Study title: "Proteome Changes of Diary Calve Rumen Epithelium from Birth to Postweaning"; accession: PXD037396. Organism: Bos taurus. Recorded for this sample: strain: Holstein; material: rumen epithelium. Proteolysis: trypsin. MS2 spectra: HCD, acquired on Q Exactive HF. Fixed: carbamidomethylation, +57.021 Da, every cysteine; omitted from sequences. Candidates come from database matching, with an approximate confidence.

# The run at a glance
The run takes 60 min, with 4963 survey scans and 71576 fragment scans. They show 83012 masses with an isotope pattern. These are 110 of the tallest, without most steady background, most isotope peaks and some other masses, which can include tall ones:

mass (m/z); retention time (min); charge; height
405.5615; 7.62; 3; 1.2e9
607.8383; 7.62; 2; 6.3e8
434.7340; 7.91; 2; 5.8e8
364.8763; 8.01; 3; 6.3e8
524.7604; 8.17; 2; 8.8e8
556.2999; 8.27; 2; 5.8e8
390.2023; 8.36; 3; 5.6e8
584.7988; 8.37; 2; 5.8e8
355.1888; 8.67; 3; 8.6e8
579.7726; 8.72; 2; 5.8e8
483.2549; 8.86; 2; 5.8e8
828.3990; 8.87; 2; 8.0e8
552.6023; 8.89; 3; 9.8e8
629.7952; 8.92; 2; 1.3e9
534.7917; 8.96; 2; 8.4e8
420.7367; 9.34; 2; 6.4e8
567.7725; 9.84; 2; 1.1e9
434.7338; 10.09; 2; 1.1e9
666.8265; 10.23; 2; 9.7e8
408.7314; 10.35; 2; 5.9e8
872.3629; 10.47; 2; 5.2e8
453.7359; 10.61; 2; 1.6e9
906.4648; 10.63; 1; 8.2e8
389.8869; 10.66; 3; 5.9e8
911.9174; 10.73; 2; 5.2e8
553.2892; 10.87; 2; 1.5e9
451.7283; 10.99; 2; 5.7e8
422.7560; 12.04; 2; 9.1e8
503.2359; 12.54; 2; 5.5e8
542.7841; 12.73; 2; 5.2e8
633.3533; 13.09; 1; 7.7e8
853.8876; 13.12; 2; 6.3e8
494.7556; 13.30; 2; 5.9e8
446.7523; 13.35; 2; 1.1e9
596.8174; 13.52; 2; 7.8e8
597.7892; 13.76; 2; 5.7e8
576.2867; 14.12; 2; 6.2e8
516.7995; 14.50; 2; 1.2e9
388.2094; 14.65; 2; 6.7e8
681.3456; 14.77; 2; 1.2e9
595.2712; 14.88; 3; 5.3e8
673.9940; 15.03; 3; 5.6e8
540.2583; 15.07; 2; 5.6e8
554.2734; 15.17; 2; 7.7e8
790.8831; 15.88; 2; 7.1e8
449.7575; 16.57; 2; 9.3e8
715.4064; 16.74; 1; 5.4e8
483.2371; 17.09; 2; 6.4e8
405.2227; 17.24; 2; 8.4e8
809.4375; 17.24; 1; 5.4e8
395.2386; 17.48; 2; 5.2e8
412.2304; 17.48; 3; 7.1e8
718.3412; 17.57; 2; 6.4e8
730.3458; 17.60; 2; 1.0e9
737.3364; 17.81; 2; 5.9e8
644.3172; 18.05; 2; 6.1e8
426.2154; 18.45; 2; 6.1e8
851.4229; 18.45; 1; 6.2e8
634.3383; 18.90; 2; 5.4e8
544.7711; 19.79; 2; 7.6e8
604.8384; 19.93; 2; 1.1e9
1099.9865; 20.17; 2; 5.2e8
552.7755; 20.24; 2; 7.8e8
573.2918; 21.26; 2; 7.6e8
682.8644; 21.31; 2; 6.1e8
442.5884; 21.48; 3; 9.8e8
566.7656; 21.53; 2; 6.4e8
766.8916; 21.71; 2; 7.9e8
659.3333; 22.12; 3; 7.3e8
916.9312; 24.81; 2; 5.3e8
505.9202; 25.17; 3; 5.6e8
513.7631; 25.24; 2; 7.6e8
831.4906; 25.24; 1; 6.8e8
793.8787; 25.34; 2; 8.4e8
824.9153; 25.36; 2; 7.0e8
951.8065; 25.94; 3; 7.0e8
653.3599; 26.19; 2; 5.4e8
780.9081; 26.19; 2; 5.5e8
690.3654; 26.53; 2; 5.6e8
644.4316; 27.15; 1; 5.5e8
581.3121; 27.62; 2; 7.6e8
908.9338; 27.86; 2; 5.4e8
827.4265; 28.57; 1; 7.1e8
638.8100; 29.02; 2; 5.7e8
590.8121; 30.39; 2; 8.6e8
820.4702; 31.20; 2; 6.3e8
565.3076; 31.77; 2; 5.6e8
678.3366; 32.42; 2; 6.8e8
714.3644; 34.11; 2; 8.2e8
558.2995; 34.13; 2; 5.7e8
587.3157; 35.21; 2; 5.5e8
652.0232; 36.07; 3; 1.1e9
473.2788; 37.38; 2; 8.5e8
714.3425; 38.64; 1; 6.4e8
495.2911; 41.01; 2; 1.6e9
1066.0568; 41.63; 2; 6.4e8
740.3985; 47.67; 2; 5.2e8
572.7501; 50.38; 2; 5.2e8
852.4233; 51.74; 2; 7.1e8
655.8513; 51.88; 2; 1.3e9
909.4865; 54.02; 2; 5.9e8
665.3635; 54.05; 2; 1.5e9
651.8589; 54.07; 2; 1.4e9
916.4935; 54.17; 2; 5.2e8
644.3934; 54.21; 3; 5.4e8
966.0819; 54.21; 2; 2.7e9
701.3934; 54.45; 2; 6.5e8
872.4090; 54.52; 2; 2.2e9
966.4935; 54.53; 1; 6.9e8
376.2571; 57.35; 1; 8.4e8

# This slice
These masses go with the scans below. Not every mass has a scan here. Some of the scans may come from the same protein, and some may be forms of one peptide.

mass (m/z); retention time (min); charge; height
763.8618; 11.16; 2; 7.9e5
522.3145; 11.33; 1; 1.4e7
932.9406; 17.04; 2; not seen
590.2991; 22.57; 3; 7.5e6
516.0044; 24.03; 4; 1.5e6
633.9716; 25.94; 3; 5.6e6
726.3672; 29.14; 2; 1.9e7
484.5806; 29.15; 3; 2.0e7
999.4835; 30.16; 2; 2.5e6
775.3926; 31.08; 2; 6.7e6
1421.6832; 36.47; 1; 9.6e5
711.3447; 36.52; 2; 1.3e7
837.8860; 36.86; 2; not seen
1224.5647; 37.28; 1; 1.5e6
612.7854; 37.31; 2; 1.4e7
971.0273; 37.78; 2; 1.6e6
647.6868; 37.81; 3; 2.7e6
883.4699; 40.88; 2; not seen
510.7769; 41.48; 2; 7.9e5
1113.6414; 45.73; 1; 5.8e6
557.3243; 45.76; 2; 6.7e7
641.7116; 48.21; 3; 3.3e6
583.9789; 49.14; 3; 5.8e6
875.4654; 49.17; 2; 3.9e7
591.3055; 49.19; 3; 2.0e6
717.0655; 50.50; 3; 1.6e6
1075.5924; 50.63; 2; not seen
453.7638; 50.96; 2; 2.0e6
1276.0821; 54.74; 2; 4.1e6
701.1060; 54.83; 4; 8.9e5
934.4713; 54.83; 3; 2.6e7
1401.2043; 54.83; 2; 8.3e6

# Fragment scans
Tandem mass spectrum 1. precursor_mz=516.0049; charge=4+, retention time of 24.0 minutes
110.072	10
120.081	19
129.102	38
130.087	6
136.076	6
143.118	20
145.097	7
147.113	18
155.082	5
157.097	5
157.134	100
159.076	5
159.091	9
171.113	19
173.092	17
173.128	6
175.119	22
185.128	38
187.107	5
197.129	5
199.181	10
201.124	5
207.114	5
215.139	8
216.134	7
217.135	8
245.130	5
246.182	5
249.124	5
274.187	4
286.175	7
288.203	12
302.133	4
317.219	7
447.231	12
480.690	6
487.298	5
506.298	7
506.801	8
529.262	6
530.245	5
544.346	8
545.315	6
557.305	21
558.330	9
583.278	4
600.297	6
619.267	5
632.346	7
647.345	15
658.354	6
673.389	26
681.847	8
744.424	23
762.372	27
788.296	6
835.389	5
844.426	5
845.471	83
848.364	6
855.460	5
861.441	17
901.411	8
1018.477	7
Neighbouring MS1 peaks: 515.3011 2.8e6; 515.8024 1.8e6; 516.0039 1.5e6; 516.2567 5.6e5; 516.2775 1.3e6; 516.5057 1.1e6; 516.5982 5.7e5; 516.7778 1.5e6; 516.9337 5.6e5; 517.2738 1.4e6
Peak annotations:
147.11 y(1)
530.25 y(4)
901.41 y(7)
216.13 b(2)
129.10 y(1)-H2O
130.09 y(1)-NH3
110.07 imm. H
120.08 imm. F
Proposed peptide: SKTDQDKPFILEEHMDK [fairly high]

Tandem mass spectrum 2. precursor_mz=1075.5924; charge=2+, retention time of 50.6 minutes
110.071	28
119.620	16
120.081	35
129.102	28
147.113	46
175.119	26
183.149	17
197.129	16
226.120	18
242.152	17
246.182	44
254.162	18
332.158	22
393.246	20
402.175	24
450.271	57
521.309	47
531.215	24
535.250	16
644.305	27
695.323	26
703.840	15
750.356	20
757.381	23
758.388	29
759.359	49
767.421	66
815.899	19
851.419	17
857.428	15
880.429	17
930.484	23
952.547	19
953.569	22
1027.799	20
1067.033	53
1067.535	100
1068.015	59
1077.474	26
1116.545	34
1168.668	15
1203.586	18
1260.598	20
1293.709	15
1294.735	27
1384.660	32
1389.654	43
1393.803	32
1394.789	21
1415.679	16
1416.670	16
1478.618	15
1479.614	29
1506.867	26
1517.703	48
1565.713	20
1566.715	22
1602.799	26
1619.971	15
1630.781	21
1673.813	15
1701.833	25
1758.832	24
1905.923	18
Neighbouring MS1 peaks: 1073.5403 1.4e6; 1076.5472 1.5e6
Peak annotations: -
Proposed peptide: unassigned

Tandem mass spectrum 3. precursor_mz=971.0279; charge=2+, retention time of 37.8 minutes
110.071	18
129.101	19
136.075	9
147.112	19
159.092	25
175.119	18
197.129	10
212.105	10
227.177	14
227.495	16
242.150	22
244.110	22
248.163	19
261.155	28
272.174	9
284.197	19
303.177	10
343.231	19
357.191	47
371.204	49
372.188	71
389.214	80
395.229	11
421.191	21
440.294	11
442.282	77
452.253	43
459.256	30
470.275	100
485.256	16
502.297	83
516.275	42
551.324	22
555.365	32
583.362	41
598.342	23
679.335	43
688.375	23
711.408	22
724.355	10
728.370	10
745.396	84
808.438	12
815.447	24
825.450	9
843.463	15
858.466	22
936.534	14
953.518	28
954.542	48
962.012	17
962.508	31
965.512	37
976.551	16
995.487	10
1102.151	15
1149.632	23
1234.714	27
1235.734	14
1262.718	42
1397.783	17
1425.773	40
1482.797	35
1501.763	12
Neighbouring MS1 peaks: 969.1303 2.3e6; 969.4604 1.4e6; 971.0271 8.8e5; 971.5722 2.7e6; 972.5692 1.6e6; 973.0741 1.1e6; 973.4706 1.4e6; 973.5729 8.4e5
Peak annotations:
147.11 y(1)
248.16 y(2)
459.26 y(4)
516.28 y(5)
679.34 y(6)
976.55 y(9)
1501.76 y(14)
284.20 b(3)
440.29 b(4)
965.51 b(9)
1149.63 b(11)
1262.72 b(12)
1425.77 b(13)
1482.80 b(14)
129.10 y(1)-H2O
1234.71 a(12)
1397.78 a(13)
962.01 precursor-H2O 2+
962.51 precursor-NH3 2+
136.08 imm. Y
Proposed peptide: AVLRPSPEDLAIYGPNTK [high]

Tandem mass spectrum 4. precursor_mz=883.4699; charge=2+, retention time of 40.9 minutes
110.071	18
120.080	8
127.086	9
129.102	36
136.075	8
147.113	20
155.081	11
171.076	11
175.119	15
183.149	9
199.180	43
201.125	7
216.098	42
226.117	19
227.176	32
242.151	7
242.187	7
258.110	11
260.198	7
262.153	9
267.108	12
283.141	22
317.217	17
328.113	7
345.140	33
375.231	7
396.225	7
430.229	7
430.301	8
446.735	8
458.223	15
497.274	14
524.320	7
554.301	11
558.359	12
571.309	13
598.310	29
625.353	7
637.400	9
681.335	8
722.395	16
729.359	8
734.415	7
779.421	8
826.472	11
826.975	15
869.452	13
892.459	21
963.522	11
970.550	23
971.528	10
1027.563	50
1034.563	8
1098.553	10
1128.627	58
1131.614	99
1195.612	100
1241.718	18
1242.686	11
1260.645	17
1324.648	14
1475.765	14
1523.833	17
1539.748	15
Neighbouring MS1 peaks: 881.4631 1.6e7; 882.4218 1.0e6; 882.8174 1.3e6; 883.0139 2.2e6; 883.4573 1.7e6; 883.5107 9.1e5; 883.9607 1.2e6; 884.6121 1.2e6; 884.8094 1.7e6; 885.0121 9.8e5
Peak annotations:
175.12 y(1)
262.15 y(2)
375.23 y(3)
869.45 y(7)
1098.55 y(10)
1195.61 y(11)
598.31 y(11) 2+
1324.65 y(12)
1539.75 y(14)
227.18 b(2)
571.31 b(5)
963.52 y(9)-CH4SO
1034.56 y(10)-CH4SO
1131.61 y(11)-CH4SO
199.18 a(2)
226.12 internal PAG
345.14 internal SQE
458.22 internal ISQE
120.08 imm. F
Proposed peptide: IISQEPAGTSM[+15.9949]FLLSR [fairly high]
Probably co-isolated: LKGPQITGPSVEGALGLK, 2+, precursor 883.02. Ions: y(1) 147.11, b(2) 242.19, y(2) 260.20, y(3) 317.22, y(4) 430.30, b(5) 524.32, y(6) 558.36, b(6) 637.40, y(10) 970.55, y(12) 1128.63, y(16) 1523.83

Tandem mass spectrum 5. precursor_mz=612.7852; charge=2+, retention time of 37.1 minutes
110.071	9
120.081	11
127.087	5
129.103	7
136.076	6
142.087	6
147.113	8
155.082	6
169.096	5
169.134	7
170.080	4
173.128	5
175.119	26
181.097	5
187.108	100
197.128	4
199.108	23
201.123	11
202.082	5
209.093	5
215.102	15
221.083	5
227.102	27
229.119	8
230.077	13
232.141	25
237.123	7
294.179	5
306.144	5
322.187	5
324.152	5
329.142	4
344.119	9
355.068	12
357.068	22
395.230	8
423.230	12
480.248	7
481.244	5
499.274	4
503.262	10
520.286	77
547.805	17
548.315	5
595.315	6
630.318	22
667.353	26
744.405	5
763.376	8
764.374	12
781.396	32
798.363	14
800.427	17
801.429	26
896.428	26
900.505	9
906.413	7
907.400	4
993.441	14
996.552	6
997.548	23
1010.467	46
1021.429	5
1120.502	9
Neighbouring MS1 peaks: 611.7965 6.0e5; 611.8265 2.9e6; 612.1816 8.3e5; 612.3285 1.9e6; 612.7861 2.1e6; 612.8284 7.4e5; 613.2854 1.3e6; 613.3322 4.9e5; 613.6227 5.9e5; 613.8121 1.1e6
Peak annotations:
175.12 y(1)
322.19 y(2)
423.23 y(3)
520.29 y(4)
667.35 y(5)
781.40 y(6)
896.43 y(7)
1010.47 y(8)
215.10 b(2)
329.14 b(3)
503.26 y(4)-NH3
764.37 y(6)-NH3
993.44 y(8)-NH3
187.11 a(2)
181.10 internal PT-H2O
199.11 internal PT
202.08 internal ND-CO
230.08 internal ND
344.12 internal NDN
120.08 imm. F
Proposed peptide: DVNDNFPTFR [high]

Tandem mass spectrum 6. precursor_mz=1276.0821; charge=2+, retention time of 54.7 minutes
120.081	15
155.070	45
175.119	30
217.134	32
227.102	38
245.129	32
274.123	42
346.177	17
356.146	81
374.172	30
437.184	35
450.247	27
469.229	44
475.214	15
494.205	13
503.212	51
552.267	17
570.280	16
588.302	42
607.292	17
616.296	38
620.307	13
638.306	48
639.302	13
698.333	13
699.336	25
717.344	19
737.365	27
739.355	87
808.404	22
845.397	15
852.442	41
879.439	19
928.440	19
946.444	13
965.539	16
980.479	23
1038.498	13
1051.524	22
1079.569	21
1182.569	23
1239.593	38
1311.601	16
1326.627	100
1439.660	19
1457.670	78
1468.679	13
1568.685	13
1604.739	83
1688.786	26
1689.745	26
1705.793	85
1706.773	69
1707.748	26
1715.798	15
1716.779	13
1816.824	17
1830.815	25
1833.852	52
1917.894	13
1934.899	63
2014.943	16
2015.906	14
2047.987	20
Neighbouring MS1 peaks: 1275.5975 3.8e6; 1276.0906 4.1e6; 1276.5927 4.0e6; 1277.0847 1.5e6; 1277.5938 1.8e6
Peak annotations:
175.12 y(1)
450.25 y(3)
638.31 y(5)
739.36 y(6)
852.44 y(7)
965.54 y(8)
1079.57 y(9)
1239.59 y(10)
620.31 y(10) 2+
1326.63 y(11)
1457.67 y(12)
1604.74 y(13)
1705.79 y(14)
1833.85 y(15)
1934.90 y(16)
2047.99 y(17)
245.13 b(2)
374.17 b(3)
503.21 b(4)
616.30 b(5)
717.34 b(6)
845.40 b(7)
946.44 b(8)
1311.60 b(11)
1439.66 y(12)-H2O
1688.79 y(14)-NH3
1816.82 y(15)-NH3
1917.89 y(16)-NH3
699.34 b(6)-H2O
928.44 b(8)-H2O
217.13 a(2)
346.18 a(3)
588.30 a(5)
227.10 internal PE
356.15 internal PEE
437.18 internal TGMF
469.23 internal PEEL
570.28 internal PEELT
698.33 internal PEELTQ
120.08 imm. F
Proposed peptide: FPEELTQTFMSCNLITGMFQR with an M+1 precursor [low]

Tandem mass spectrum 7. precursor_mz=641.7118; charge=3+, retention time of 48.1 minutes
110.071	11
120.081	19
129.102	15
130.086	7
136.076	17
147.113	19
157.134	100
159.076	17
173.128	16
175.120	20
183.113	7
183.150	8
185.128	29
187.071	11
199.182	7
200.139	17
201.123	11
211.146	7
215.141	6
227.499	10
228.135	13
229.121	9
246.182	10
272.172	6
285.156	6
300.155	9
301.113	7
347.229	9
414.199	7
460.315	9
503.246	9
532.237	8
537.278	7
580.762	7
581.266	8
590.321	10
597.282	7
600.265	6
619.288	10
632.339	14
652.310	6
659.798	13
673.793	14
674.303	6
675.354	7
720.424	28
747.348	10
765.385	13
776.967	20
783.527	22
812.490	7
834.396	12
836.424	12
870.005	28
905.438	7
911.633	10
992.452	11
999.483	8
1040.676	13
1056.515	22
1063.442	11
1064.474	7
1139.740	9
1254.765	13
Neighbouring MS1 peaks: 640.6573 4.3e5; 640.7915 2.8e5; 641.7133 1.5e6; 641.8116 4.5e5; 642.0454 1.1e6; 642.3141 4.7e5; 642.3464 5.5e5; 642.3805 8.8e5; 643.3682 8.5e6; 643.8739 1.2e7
Peak annotations:
147.11 y(1)
246.18 y(2)
347.23 y(3)
460.32 y(4)
783.53 y(7)
911.63 y(8)
1040.68 y(9)
1139.74 y(10)
1254.77 y(11)
720.42 y(13) 2+
776.97 y(14) 2+
812.49 y(15) 2+
870.01 y(16) 2+
185.13 b(2)
300.16 b(3)
129.10 y(1)-H2O
130.09 y(1)-NH3
157.13 a(2)
159.08 internal N[+0.9840]A-CO
173.13 internal TV-CO
183.11 internal TV-H2O
183.15 internal PL-CO
187.07 internal N[+0.9840]A
201.12 internal TV
211.15 internal PL
215.14 internal LT
301.11 internal GQD
414.20 internal LGQD
Proposed peptide: ALN[+0.9840]ALGQDVEKPLILTVK [high]

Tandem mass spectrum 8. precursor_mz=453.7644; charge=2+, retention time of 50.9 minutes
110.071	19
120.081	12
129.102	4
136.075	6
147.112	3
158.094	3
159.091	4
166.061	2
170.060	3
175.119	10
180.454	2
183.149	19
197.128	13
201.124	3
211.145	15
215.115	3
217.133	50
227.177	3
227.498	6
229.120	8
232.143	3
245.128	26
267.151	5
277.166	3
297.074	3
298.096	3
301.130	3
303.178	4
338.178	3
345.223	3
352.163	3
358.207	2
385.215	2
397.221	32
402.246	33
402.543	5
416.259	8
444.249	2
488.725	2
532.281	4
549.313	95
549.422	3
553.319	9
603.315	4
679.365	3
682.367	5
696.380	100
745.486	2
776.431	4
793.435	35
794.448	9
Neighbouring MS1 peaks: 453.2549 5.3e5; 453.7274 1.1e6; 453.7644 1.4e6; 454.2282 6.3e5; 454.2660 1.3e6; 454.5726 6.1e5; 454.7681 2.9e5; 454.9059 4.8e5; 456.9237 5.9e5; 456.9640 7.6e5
Peak annotations:
175.12 y(1)
232.14 y(2)
345.22 y(3)
402.25 y(4)
549.31 y(5)
696.38 y(6)
793.44 y(7)
397.22 y(7) 2+
211.15 b(2)
358.21 b(3)
158.09 y(1)-NH3
215.12 y(2)-NH3
385.22 y(4)-NH3
532.28 y(5)-NH3
679.37 y(6)-NH3
183.15 a(2)
217.13 internal PF-CO
245.13 internal PF
352.16 internal FFG
120.08 imm. F
Proposed peptide: LPFFGLGR [high]

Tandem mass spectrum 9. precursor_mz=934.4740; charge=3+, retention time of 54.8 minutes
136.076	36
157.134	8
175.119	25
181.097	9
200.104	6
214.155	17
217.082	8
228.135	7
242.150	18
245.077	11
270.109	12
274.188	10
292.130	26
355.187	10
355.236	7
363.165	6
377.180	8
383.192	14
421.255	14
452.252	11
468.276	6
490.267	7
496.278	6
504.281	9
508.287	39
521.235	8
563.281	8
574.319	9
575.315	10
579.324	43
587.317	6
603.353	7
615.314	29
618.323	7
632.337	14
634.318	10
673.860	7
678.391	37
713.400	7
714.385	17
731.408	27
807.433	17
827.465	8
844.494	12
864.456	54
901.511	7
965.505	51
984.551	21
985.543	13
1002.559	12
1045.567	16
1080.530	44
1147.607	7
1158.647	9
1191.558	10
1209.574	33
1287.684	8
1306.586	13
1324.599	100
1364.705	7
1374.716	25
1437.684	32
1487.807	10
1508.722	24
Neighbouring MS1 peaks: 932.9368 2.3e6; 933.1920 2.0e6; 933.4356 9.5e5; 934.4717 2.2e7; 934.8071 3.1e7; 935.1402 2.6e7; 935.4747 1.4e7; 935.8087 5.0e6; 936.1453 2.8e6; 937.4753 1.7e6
Peak annotations:
175.12 y(1)
274.19 y(2)
421.26 y(3)
508.29 y(4)
579.32 y(5)
678.39 y(6)
807.43 y(7)
864.46 y(8)
965.51 y(9)
1080.53 y(10)
1209.57 y(11)
1324.60 y(12)
1437.68 y(13)
1508.72 y(14)
242.15 b(2)
355.24 b(3)
632.34 b(5)
731.41 b(6)
844.49 b(7)
901.51 b(8)
1002.56 b(9)
1191.56 y(11)-H2O
1306.59 y(12)-H2O
452.25 b(4)-NH3
615.31 b(5)-NH3
713.40 b(6)-H2O
714.39 b(6)-NH3
827.47 b(7)-NH3
984.55 b(9)-H2O
985.54 b(9)-NH3
1147.61 b(10)-H2O
214.16 a(2)
200.10 internal QA
217.08 internal DT
228.14 internal IN
245.08 internal DE
292.13 internal YQ
363.17 internal YQA
377.18 internal NYV
490.27 internal INYV
504.28 internal LINY
136.08 imm. Y
Proposed peptide: QLINYVLGTYQAIDEDTGEVASFVR [high]

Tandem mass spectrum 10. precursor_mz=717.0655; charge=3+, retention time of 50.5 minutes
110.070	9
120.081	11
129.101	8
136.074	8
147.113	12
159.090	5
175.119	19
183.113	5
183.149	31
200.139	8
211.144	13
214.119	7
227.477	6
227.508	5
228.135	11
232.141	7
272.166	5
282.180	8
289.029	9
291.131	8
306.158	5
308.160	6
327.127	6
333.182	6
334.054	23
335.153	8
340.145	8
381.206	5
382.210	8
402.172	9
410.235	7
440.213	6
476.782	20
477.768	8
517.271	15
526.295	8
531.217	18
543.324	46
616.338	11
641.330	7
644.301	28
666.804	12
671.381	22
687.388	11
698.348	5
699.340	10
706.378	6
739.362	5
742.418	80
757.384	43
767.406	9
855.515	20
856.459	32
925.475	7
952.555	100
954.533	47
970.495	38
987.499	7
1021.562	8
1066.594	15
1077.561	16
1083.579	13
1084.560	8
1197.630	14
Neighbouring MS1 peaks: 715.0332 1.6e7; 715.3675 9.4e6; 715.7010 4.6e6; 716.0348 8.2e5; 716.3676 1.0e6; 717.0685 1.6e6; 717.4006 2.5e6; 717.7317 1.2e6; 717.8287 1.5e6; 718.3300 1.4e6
Peak annotations:
175.12 y(1)
333.18 y(3)
543.32 y(5)
272.17 y(5) 2+
671.38 y(6)
742.42 y(7)
952.56 y(9)
476.78 y(9) 2+
1066.59 y(10)
402.17 b(3)
531.22 b(4)
644.30 b(5)
757.38 b(6)
856.46 b(7)
970.50 b(8)
1083.58 b(9)
1197.63 b(10)
526.30 y(5)-NH3
183.15 internal PI-CO
200.14 internal NL-CO
211.14 internal PI
214.12 internal VN
228.14 internal NL
282.18 internal PIA
410.24 internal PIAQ
110.07 imm. H
136.07 imm. Y
Proposed peptide: TYHELLVNLNPIAQPLASR [high]

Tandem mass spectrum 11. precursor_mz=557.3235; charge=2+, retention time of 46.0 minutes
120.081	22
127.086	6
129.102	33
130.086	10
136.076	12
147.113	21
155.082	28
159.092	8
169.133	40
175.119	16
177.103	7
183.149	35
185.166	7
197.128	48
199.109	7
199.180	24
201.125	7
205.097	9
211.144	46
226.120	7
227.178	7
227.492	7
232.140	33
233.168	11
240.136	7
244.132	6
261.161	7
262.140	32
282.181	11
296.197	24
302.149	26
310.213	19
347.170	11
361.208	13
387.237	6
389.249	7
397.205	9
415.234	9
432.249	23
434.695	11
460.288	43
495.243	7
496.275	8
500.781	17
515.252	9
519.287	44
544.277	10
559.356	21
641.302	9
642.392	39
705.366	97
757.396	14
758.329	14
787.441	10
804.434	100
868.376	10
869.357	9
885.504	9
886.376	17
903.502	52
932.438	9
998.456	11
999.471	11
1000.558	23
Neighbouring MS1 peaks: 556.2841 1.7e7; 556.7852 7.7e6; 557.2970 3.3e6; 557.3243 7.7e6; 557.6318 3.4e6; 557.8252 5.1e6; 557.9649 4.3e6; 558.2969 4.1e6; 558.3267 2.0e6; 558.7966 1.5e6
Peak annotations:
175.12 y(1)
232.14 y(2)
519.29 y(5)
705.37 y(6)
804.43 y(7)
903.50 y(8)
1000.56 y(9)
500.78 y(9) 2+
211.14 b(2)
310.21 b(3)
302.15 y(3)-NH3
183.15 a(2)
169.13 internal PV-CO
197.13 internal PV
296.20 internal PVV
159.09 imm. W
Proposed peptide: LPVVWSISGR [high]

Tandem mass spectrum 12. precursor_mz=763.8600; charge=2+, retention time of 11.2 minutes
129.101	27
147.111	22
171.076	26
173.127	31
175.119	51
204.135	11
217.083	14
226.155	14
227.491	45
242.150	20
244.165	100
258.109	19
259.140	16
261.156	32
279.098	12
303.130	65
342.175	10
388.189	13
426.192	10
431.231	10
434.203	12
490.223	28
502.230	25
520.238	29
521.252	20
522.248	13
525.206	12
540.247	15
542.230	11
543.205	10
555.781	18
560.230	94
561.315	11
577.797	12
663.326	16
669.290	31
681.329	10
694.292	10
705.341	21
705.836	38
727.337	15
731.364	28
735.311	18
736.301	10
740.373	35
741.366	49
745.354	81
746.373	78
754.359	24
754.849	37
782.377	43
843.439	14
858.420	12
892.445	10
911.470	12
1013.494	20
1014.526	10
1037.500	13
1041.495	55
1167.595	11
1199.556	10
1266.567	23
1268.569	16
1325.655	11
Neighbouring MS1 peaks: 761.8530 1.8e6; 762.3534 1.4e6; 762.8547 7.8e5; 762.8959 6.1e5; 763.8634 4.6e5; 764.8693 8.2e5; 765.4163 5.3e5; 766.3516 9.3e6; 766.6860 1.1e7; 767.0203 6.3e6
Peak annotations:
147.11 y(1)
204.14 y(2)
261.16 y(3)
490.22 y(6)
745.35 y(9)
858.42 y(10)
1199.56 y(13)
540.25 b(5)
669.29 b(6)
782.38 b(7)
1037.50 b(10)
1266.57 b(13)
129.10 y(1)-H2O
727.34 y(9)-H2O
522.25 b(5)-H2O
754.85 precursor-H2O 2+
Proposed peptide: GRNPDELPSAGGDGGK [high]

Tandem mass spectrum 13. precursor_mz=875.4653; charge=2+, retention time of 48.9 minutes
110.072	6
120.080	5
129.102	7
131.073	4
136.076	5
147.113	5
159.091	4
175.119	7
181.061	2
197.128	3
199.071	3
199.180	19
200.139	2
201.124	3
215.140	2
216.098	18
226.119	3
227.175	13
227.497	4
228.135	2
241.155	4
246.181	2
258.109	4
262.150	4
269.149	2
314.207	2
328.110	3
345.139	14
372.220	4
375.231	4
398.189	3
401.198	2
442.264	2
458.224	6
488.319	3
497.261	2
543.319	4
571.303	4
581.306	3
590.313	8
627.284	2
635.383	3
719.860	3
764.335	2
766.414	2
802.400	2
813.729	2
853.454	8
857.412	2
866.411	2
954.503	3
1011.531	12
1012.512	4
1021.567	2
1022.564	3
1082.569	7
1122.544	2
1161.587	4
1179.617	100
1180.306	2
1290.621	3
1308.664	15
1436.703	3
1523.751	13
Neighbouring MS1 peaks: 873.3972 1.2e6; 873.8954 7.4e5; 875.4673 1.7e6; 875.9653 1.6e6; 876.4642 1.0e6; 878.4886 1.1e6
Against scan 4, the neutral mass is about 16.01 Da lighter. Shared peaks include scan 4's b(2), b(5), y(1), y(2) and y(3). Shifted by that mass, divided by the ion's charge: scan 4's y(7) to 853.45, y(11) to 1179.62, y(11) 2+ to 590.31, y(12) to 1308.66, y(14) to 1523.75.
Peak annotations:
175.12 y(1)
262.15 y(2)
375.23 y(3)
488.32 y(4)
635.38 y(5)
766.41 y(6)
853.45 y(7)
954.50 y(8)
1011.53 y(9)
1082.57 y(10)
1179.62 y(11)
590.31 y(11) 2+
1308.66 y(12)
1436.70 y(13)
1523.75 y(14)
227.18 b(2)
314.21 b(3)
442.26 b(4)
571.30 b(5)
497.26 y(9)-H2O 2+
1161.59 y(11)-H2O
581.31 y(11)-H2O 2+
199.18 a(2)
201.12 internal IS
216.10 internal SQ
226.12 internal PAG
258.11 internal QE
345.14 internal SQE
458.22 internal ISQE
120.08 imm. F
Proposed peptide: IISQEPAGTSMFLLSR [high]

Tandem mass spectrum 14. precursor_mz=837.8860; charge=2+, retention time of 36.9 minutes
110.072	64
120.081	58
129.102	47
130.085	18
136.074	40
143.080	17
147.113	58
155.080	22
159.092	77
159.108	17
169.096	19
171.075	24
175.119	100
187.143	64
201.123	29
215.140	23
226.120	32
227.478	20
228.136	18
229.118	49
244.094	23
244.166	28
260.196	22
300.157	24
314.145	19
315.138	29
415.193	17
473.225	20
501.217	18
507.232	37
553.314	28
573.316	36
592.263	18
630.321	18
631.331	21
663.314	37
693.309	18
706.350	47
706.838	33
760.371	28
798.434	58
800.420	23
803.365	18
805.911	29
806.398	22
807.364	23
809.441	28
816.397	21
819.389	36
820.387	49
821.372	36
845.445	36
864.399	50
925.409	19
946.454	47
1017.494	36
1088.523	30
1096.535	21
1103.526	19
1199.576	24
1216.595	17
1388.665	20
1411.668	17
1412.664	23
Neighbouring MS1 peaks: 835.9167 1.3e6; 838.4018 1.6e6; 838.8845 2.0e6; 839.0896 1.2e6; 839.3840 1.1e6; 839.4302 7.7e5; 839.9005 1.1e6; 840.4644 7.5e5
Peak annotations:
147.11 y(1)
631.33 y(5)
760.37 y(6)
946.45 y(7)
1017.49 y(8)
1088.52 y(9)
1216.60 y(10)
229.12 b(2)
129.10 y(1)-H2O
130.09 y(1)-NH3
1199.58 y(10)-NH3
201.12 a(2)
159.09 imm. W
Proposed peptide: LDDDQAAWENELQK [high]

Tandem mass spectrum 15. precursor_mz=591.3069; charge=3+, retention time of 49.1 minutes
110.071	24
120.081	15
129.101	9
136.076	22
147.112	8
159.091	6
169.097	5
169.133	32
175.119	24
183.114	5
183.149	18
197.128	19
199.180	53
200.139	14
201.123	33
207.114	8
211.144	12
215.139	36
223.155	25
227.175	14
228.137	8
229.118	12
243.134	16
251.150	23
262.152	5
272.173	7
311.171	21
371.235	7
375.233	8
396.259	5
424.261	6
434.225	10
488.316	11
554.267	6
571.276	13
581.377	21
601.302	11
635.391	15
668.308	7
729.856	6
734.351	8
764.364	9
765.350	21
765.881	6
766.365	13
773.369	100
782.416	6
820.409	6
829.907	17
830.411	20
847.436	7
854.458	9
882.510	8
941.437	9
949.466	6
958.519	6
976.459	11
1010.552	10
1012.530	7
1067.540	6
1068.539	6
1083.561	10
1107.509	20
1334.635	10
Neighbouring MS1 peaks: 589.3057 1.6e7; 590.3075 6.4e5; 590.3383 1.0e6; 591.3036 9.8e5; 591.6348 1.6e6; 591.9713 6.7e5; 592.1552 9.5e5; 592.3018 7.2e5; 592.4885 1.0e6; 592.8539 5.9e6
Compared with scan 13, the neutral mass is about 21.98 Da heavier. Recurring here: scan 13's b(2), y(1), y(2), y(3), y(4) and y(5).
Peak annotations:
175.12 y(1)
262.15 y(2)
375.23 y(3)
488.32 y(4)
635.39 y(5)
729.86 y(13) 2+
773.37 y(14) 2+
829.91 y(15) 2+
227.18 b(2)
764.36 y(14)-H2O 2+
424.26 b(4)-H2O
199.18 a(2)
120.08 imm. F
830.41 y(15) 2+ iso1
Proposed peptide: IISQEPAGTSMFLLSR plus a sodium ion in place of a proton (+21.982 Da), site not determined [fairly high]

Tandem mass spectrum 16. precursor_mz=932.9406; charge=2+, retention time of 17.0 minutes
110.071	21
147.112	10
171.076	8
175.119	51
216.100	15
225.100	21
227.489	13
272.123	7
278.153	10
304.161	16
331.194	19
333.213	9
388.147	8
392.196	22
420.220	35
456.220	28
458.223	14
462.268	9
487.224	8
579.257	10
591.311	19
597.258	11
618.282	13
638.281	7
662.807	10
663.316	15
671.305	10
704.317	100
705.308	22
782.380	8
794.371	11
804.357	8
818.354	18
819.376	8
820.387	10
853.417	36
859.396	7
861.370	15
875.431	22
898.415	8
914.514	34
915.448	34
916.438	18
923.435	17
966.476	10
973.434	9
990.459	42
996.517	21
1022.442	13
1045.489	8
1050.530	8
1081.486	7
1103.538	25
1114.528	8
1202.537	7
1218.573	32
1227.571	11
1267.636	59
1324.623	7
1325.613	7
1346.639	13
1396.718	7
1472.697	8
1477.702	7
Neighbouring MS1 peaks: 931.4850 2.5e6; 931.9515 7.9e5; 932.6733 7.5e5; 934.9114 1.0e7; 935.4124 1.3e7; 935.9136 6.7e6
Peak annotations:
147.11 y(1)
278.15 y(2)
392.20 y(3)
966.48 y(9)
1081.49 y(10)
820.39 y(16) 2+
225.10 b(2)
898.42 b(9)
1045.49 b(10)
1472.70 b(15)
859.40 b(17) 2+
671.31 b(14)-H2O 2+
923.44 precursor-H2O 2+
110.07 imm. H
Proposed peptide: HSTGGTNKDFGEGAINMK with an M+1 precursor [medium]

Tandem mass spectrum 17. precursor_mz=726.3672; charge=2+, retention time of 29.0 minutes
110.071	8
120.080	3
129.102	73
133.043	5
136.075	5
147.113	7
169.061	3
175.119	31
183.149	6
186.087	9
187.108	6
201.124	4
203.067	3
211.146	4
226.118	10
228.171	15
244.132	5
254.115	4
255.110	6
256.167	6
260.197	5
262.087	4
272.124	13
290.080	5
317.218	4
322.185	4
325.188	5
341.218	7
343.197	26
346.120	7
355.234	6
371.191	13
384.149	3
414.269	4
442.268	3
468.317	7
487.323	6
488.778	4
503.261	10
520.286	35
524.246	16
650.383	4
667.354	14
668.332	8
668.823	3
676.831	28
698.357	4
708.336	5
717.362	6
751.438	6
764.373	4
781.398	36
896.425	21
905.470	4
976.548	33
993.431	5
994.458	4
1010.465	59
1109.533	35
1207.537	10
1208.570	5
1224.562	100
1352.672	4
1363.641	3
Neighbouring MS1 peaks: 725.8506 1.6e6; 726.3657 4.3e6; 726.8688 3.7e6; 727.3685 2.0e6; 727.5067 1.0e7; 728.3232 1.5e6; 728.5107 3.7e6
Compared with scan 5, the neutral mass is about 227.16 Da heavier. The peaks in common include scan 5's y(1), y(2), y(4), y(5), y(6), y(7) and y(8). Shifted by that mass: scan 5's b(2) to 442.27 (b(4) here).
Peak annotations:
175.12 y(1)
322.19 y(2)
520.29 y(4)
667.35 y(5)
781.40 y(6)
896.43 y(7)
1010.47 y(8)
1109.53 y(9)
1224.56 y(10)
676.83 y(11) 2+
228.17 b(2)
343.20 b(3)
442.27 b(4)
503.26 y(4)-NH3
764.37 y(6)-NH3
993.43 y(8)-NH3
1207.54 y(10)-NH3
211.15 b(2)-NH3
325.19 b(3)-H2O
414.27 a(4)
717.36 precursor-H2O 2+
120.08 imm. F
Proposed peptide: VKDVNDNFPTFR [high]
Probably co-isolated: ANCEPQTYGIGLK, 2+, precursor 725.85. Ions: y(1) 147.11, b(2) 186.09, y(2) 260.20, y(3) 317.22, b(3) 346.12, y(5) 487.32, y(6) 650.38, y(7) 751.44, y(9) 976.55

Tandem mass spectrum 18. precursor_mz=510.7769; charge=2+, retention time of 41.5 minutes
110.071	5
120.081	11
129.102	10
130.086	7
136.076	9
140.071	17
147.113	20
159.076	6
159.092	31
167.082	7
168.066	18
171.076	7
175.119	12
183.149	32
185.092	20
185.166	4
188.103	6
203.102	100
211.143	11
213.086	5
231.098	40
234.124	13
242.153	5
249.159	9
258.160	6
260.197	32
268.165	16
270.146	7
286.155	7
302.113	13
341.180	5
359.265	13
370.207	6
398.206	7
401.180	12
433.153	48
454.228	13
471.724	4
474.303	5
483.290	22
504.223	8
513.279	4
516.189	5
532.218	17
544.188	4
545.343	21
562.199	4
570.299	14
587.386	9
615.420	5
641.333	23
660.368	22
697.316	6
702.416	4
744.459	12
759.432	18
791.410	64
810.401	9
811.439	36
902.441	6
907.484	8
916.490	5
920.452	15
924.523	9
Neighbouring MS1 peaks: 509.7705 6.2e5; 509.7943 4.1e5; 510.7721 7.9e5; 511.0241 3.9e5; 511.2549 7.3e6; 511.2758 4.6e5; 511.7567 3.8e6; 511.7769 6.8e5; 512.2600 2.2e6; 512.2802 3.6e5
Peak annotations:
175.12 y(1)
474.30 y(4)
587.39 y(5)
702.42 y(6)
759.43 y(7)
302.11 b(3)-NH3
234.12 a(2)
120.08 imm. F
Proposed peptide: NFGDLVSIR [fairly high]
Probably co-isolated: TEMDWVLK, 2+, precursor 511.25. Ions: y(1) 147.11, b(2) 231.10, y(2) 260.20, y(3) 359.27, y(4) 545.34, y(5) 660.37, y(6) 791.41, y(7) 920.45

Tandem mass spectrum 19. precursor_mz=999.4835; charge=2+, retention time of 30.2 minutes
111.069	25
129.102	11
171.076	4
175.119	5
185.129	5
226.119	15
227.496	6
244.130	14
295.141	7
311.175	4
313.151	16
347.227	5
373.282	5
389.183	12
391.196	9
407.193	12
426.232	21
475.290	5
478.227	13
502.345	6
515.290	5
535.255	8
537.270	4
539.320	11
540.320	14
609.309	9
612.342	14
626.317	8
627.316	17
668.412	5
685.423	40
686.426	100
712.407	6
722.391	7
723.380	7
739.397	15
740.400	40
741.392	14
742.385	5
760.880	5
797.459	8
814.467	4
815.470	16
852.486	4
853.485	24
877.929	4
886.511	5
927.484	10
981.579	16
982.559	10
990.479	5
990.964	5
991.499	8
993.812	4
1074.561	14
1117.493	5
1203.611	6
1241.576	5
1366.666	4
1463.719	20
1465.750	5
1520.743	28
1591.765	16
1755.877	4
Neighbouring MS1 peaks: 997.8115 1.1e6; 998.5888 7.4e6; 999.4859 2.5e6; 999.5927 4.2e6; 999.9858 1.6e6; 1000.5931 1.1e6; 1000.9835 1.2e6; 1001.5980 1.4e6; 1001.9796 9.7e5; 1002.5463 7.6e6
Peak annotations:
347.23 y(3)
475.29 y(4)
612.34 y(5)
741.39 y(6)
927.48 y(8)
1074.56 y(9)
1203.61 y(10)
1366.67 y(11)
1463.72 y(12)
1520.74 y(13)
760.88 y(13) 2+
1591.77 y(14)
877.93 y(15) 2+
244.13 b(2)
407.19 b(3)
478.23 b(4)
535.26 b(5)
129.10 y(1)-H2O
723.38 y(6)-H2O
226.12 b(2)-H2O
389.18 b(3)-H2O
990.48 precursor-H2O 2+
990.96 precursor-NH3 2+
Proposed peptide: DKYAGPYEFSVEHQSLK [high]

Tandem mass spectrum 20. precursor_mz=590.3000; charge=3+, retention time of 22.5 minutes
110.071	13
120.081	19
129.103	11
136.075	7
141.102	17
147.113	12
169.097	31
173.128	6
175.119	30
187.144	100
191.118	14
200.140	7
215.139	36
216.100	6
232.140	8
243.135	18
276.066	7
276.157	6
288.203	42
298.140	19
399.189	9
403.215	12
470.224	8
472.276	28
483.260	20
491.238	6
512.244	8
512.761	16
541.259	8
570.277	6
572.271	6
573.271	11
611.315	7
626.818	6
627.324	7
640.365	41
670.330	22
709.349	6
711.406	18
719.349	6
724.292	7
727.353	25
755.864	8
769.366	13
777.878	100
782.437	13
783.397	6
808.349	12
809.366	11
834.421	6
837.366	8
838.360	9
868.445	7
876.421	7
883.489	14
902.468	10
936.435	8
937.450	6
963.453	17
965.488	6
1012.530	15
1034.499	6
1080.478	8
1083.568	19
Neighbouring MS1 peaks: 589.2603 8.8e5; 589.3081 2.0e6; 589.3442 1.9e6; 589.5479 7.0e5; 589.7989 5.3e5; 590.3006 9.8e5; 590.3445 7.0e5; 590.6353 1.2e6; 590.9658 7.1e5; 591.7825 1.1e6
Peak annotations:
175.12 y(1)
512.24 y(4)
611.32 y(5)
512.76 y(8) 2+
570.28 y(9) 2+
626.82 y(10) 2+
670.33 y(11) 2+
727.35 y(12) 2+
777.88 y(13) 2+
834.42 y(14) 2+
215.14 b(2)
769.37 y(13)-NH3 2+
187.14 a(2)
136.08 imm. Y
627.32 y(10) 2+ iso1
Proposed peptide: TLTNSLDREQVSSYR [high]

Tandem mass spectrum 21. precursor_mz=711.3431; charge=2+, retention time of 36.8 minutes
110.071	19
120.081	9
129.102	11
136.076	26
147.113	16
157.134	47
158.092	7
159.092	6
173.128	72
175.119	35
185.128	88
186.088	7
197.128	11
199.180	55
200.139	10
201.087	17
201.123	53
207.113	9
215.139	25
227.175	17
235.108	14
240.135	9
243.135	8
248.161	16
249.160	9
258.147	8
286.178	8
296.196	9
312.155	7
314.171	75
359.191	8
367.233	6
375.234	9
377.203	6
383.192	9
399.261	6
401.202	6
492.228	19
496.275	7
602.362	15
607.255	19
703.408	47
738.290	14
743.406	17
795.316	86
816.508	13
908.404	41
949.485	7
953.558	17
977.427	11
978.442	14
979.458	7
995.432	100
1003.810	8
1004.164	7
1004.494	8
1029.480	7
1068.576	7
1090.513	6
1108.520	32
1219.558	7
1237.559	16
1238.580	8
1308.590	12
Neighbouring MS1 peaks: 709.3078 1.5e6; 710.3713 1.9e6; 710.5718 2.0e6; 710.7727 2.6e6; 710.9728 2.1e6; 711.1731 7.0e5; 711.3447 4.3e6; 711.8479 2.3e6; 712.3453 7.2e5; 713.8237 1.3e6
Peak annotations:
147.11 y(1)
248.16 y(2)
377.20 y(3)
492.23 y(4)
607.26 y(5)
738.29 y(6)
795.32 y(7)
908.40 y(8)
995.43 y(9)
1108.52 y(10)
1237.56 y(11)
1308.59 y(12)
185.13 b(2)
314.17 b(3)
129.10 y(1)-H2O
359.19 y(3)-H2O
977.43 y(9)-H2O
1090.51 y(10)-H2O
1219.56 y(11)-H2O
496.28 b(5)-H2O
157.13 a(2)
286.18 a(3)
173.13 internal IS-CO
201.09 internal AE
201.12 internal IS
215.14 internal EI-CO
240.14 internal SLG-H2O
243.14 internal EI
258.15 internal SLG
401.20 internal AEIS
Proposed peptide: LAEISLGMDDETK [high]

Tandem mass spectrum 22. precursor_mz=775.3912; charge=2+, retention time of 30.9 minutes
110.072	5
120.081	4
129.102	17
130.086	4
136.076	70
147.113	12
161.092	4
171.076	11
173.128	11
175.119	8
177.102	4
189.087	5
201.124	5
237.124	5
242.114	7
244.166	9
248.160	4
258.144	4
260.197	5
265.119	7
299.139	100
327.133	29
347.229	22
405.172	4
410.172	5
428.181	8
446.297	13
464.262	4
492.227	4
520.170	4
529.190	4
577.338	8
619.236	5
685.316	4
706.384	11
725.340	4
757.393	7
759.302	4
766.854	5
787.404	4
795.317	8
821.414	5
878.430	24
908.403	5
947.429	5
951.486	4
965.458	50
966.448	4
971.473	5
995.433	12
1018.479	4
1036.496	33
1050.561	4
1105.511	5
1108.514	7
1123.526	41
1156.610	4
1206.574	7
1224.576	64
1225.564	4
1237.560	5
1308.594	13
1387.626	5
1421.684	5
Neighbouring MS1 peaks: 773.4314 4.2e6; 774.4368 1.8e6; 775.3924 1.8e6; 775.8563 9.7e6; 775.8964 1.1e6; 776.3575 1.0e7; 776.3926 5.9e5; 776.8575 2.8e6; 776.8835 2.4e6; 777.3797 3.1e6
Against scan 21, this peptide measures about 128.10 Da heavier. Shared peaks include scan 21's y(2), y(4), y(7), y(8), y(9), y(10), y(11) and y(12).
Peak annotations:
147.11 y(1)
248.16 y(2)
492.23 y(4)
795.32 y(7)
908.40 y(8)
995.43 y(9)
1108.51 y(10)
1237.56 y(11)
1308.59 y(12)
1421.68 y(13)
129.10 y(1)-H2O
130.09 y(1)-NH3
Proposed peptide: KLAEISLGMDDETK [fairly high]
Probably co-isolated: YYTSASGDEMVSLK, 2+, precursor 775.86. Ions: y(2) 260.20, b(2) 327.13, y(3) 347.23, b(3) 428.18, y(4) 446.30, y(5) 577.34, y(6) 706.38, y(8) 878.43, y(9) 965.46, y(10) 1036.50, y(11) 1123.53, y(12) 1224.58

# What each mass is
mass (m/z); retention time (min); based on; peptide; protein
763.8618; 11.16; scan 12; GRNPDELPSAGGDGGK; DIAPH1
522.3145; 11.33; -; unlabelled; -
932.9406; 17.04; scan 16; HSTGGTNKDFGEGAINMK with an M+1 precursor (uncertain); DSG3, if the peptide is right
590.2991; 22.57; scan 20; TLTNSLDREQVSSYR; DSG3
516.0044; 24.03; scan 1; SKTDQDKPFILEEHMDK; HIBCH
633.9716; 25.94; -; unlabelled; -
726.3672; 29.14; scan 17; VKDVNDNFPTFR; DSG3
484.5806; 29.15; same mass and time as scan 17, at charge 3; VKDVNDNFPTFR; DSG3
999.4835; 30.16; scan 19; DKYAGPYEFSVEHQSLK; DSG3
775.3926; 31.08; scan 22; KLAEISLGMDDETK; DSG3
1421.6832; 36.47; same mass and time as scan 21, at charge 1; LAEISLGMDDETK; DSG3
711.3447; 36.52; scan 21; LAEISLGMDDETK; DSG3
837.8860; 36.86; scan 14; LDDDQAAWENELQK; ERC1
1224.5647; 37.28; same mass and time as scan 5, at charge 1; DVNDNFPTFR; DSG3
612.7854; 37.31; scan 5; DVNDNFPTFR; DSG3
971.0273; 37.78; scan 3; AVLRPSPEDLAIYGPNTK; TJP2
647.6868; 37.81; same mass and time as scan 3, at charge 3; AVLRPSPEDLAIYGPNTK; TJP2
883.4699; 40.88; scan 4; IISQEPAGTSM[+15.9949]FLLSR; DSG3
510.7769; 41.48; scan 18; NFGDLVSIR; MRC1
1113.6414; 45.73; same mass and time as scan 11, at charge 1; LPVVWSISGR; DSG3
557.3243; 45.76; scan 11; LPVVWSISGR; DSG3
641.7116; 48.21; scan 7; ALN[+0.9840]ALGQDVEKPLILTVK; DSG3
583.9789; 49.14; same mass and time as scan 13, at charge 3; IISQEPAGTSMFLLSR; DSG3
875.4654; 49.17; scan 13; IISQEPAGTSMFLLSR; DSG3
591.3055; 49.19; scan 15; IISQEPAGTSMFLLSR and a sodium ion in place of a proton (+21.982 Da), position not fixed by the fragments; DSG3
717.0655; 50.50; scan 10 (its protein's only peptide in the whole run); TYHELLVNLNPIAQPLASR; NHP2 (rests on one peptide)
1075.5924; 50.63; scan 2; unlabelled; -
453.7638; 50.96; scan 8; LPFFGLGR; MRPS34
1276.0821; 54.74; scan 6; FPEELTQTFMSCNLITGMFQR with an M+1 precursor (only a guess); EEF1G, if the peptide is right
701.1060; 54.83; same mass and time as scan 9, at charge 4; QLINYVLGTYQAIDEDTGEVASFVR; DSG3
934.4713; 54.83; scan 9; QLINYVLGTYQAIDEDTGEVASFVR; DSG3
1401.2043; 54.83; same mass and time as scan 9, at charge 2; QLINYVLGTYQAIDEDTGEVASFVR; DSG3

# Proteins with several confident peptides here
- Scans 4, 5, 7, 9, 11, 13, 15, 17, 19, 20, 21 and 22: 10 peptides of Desmoglein 3 (DSG3, E1BM91). These scans cover residues 128-145, 197-212, 219-233, 256-267, 399-423, 518-544 and 842-855 of its 988 residues. Scan 16 may belong here too.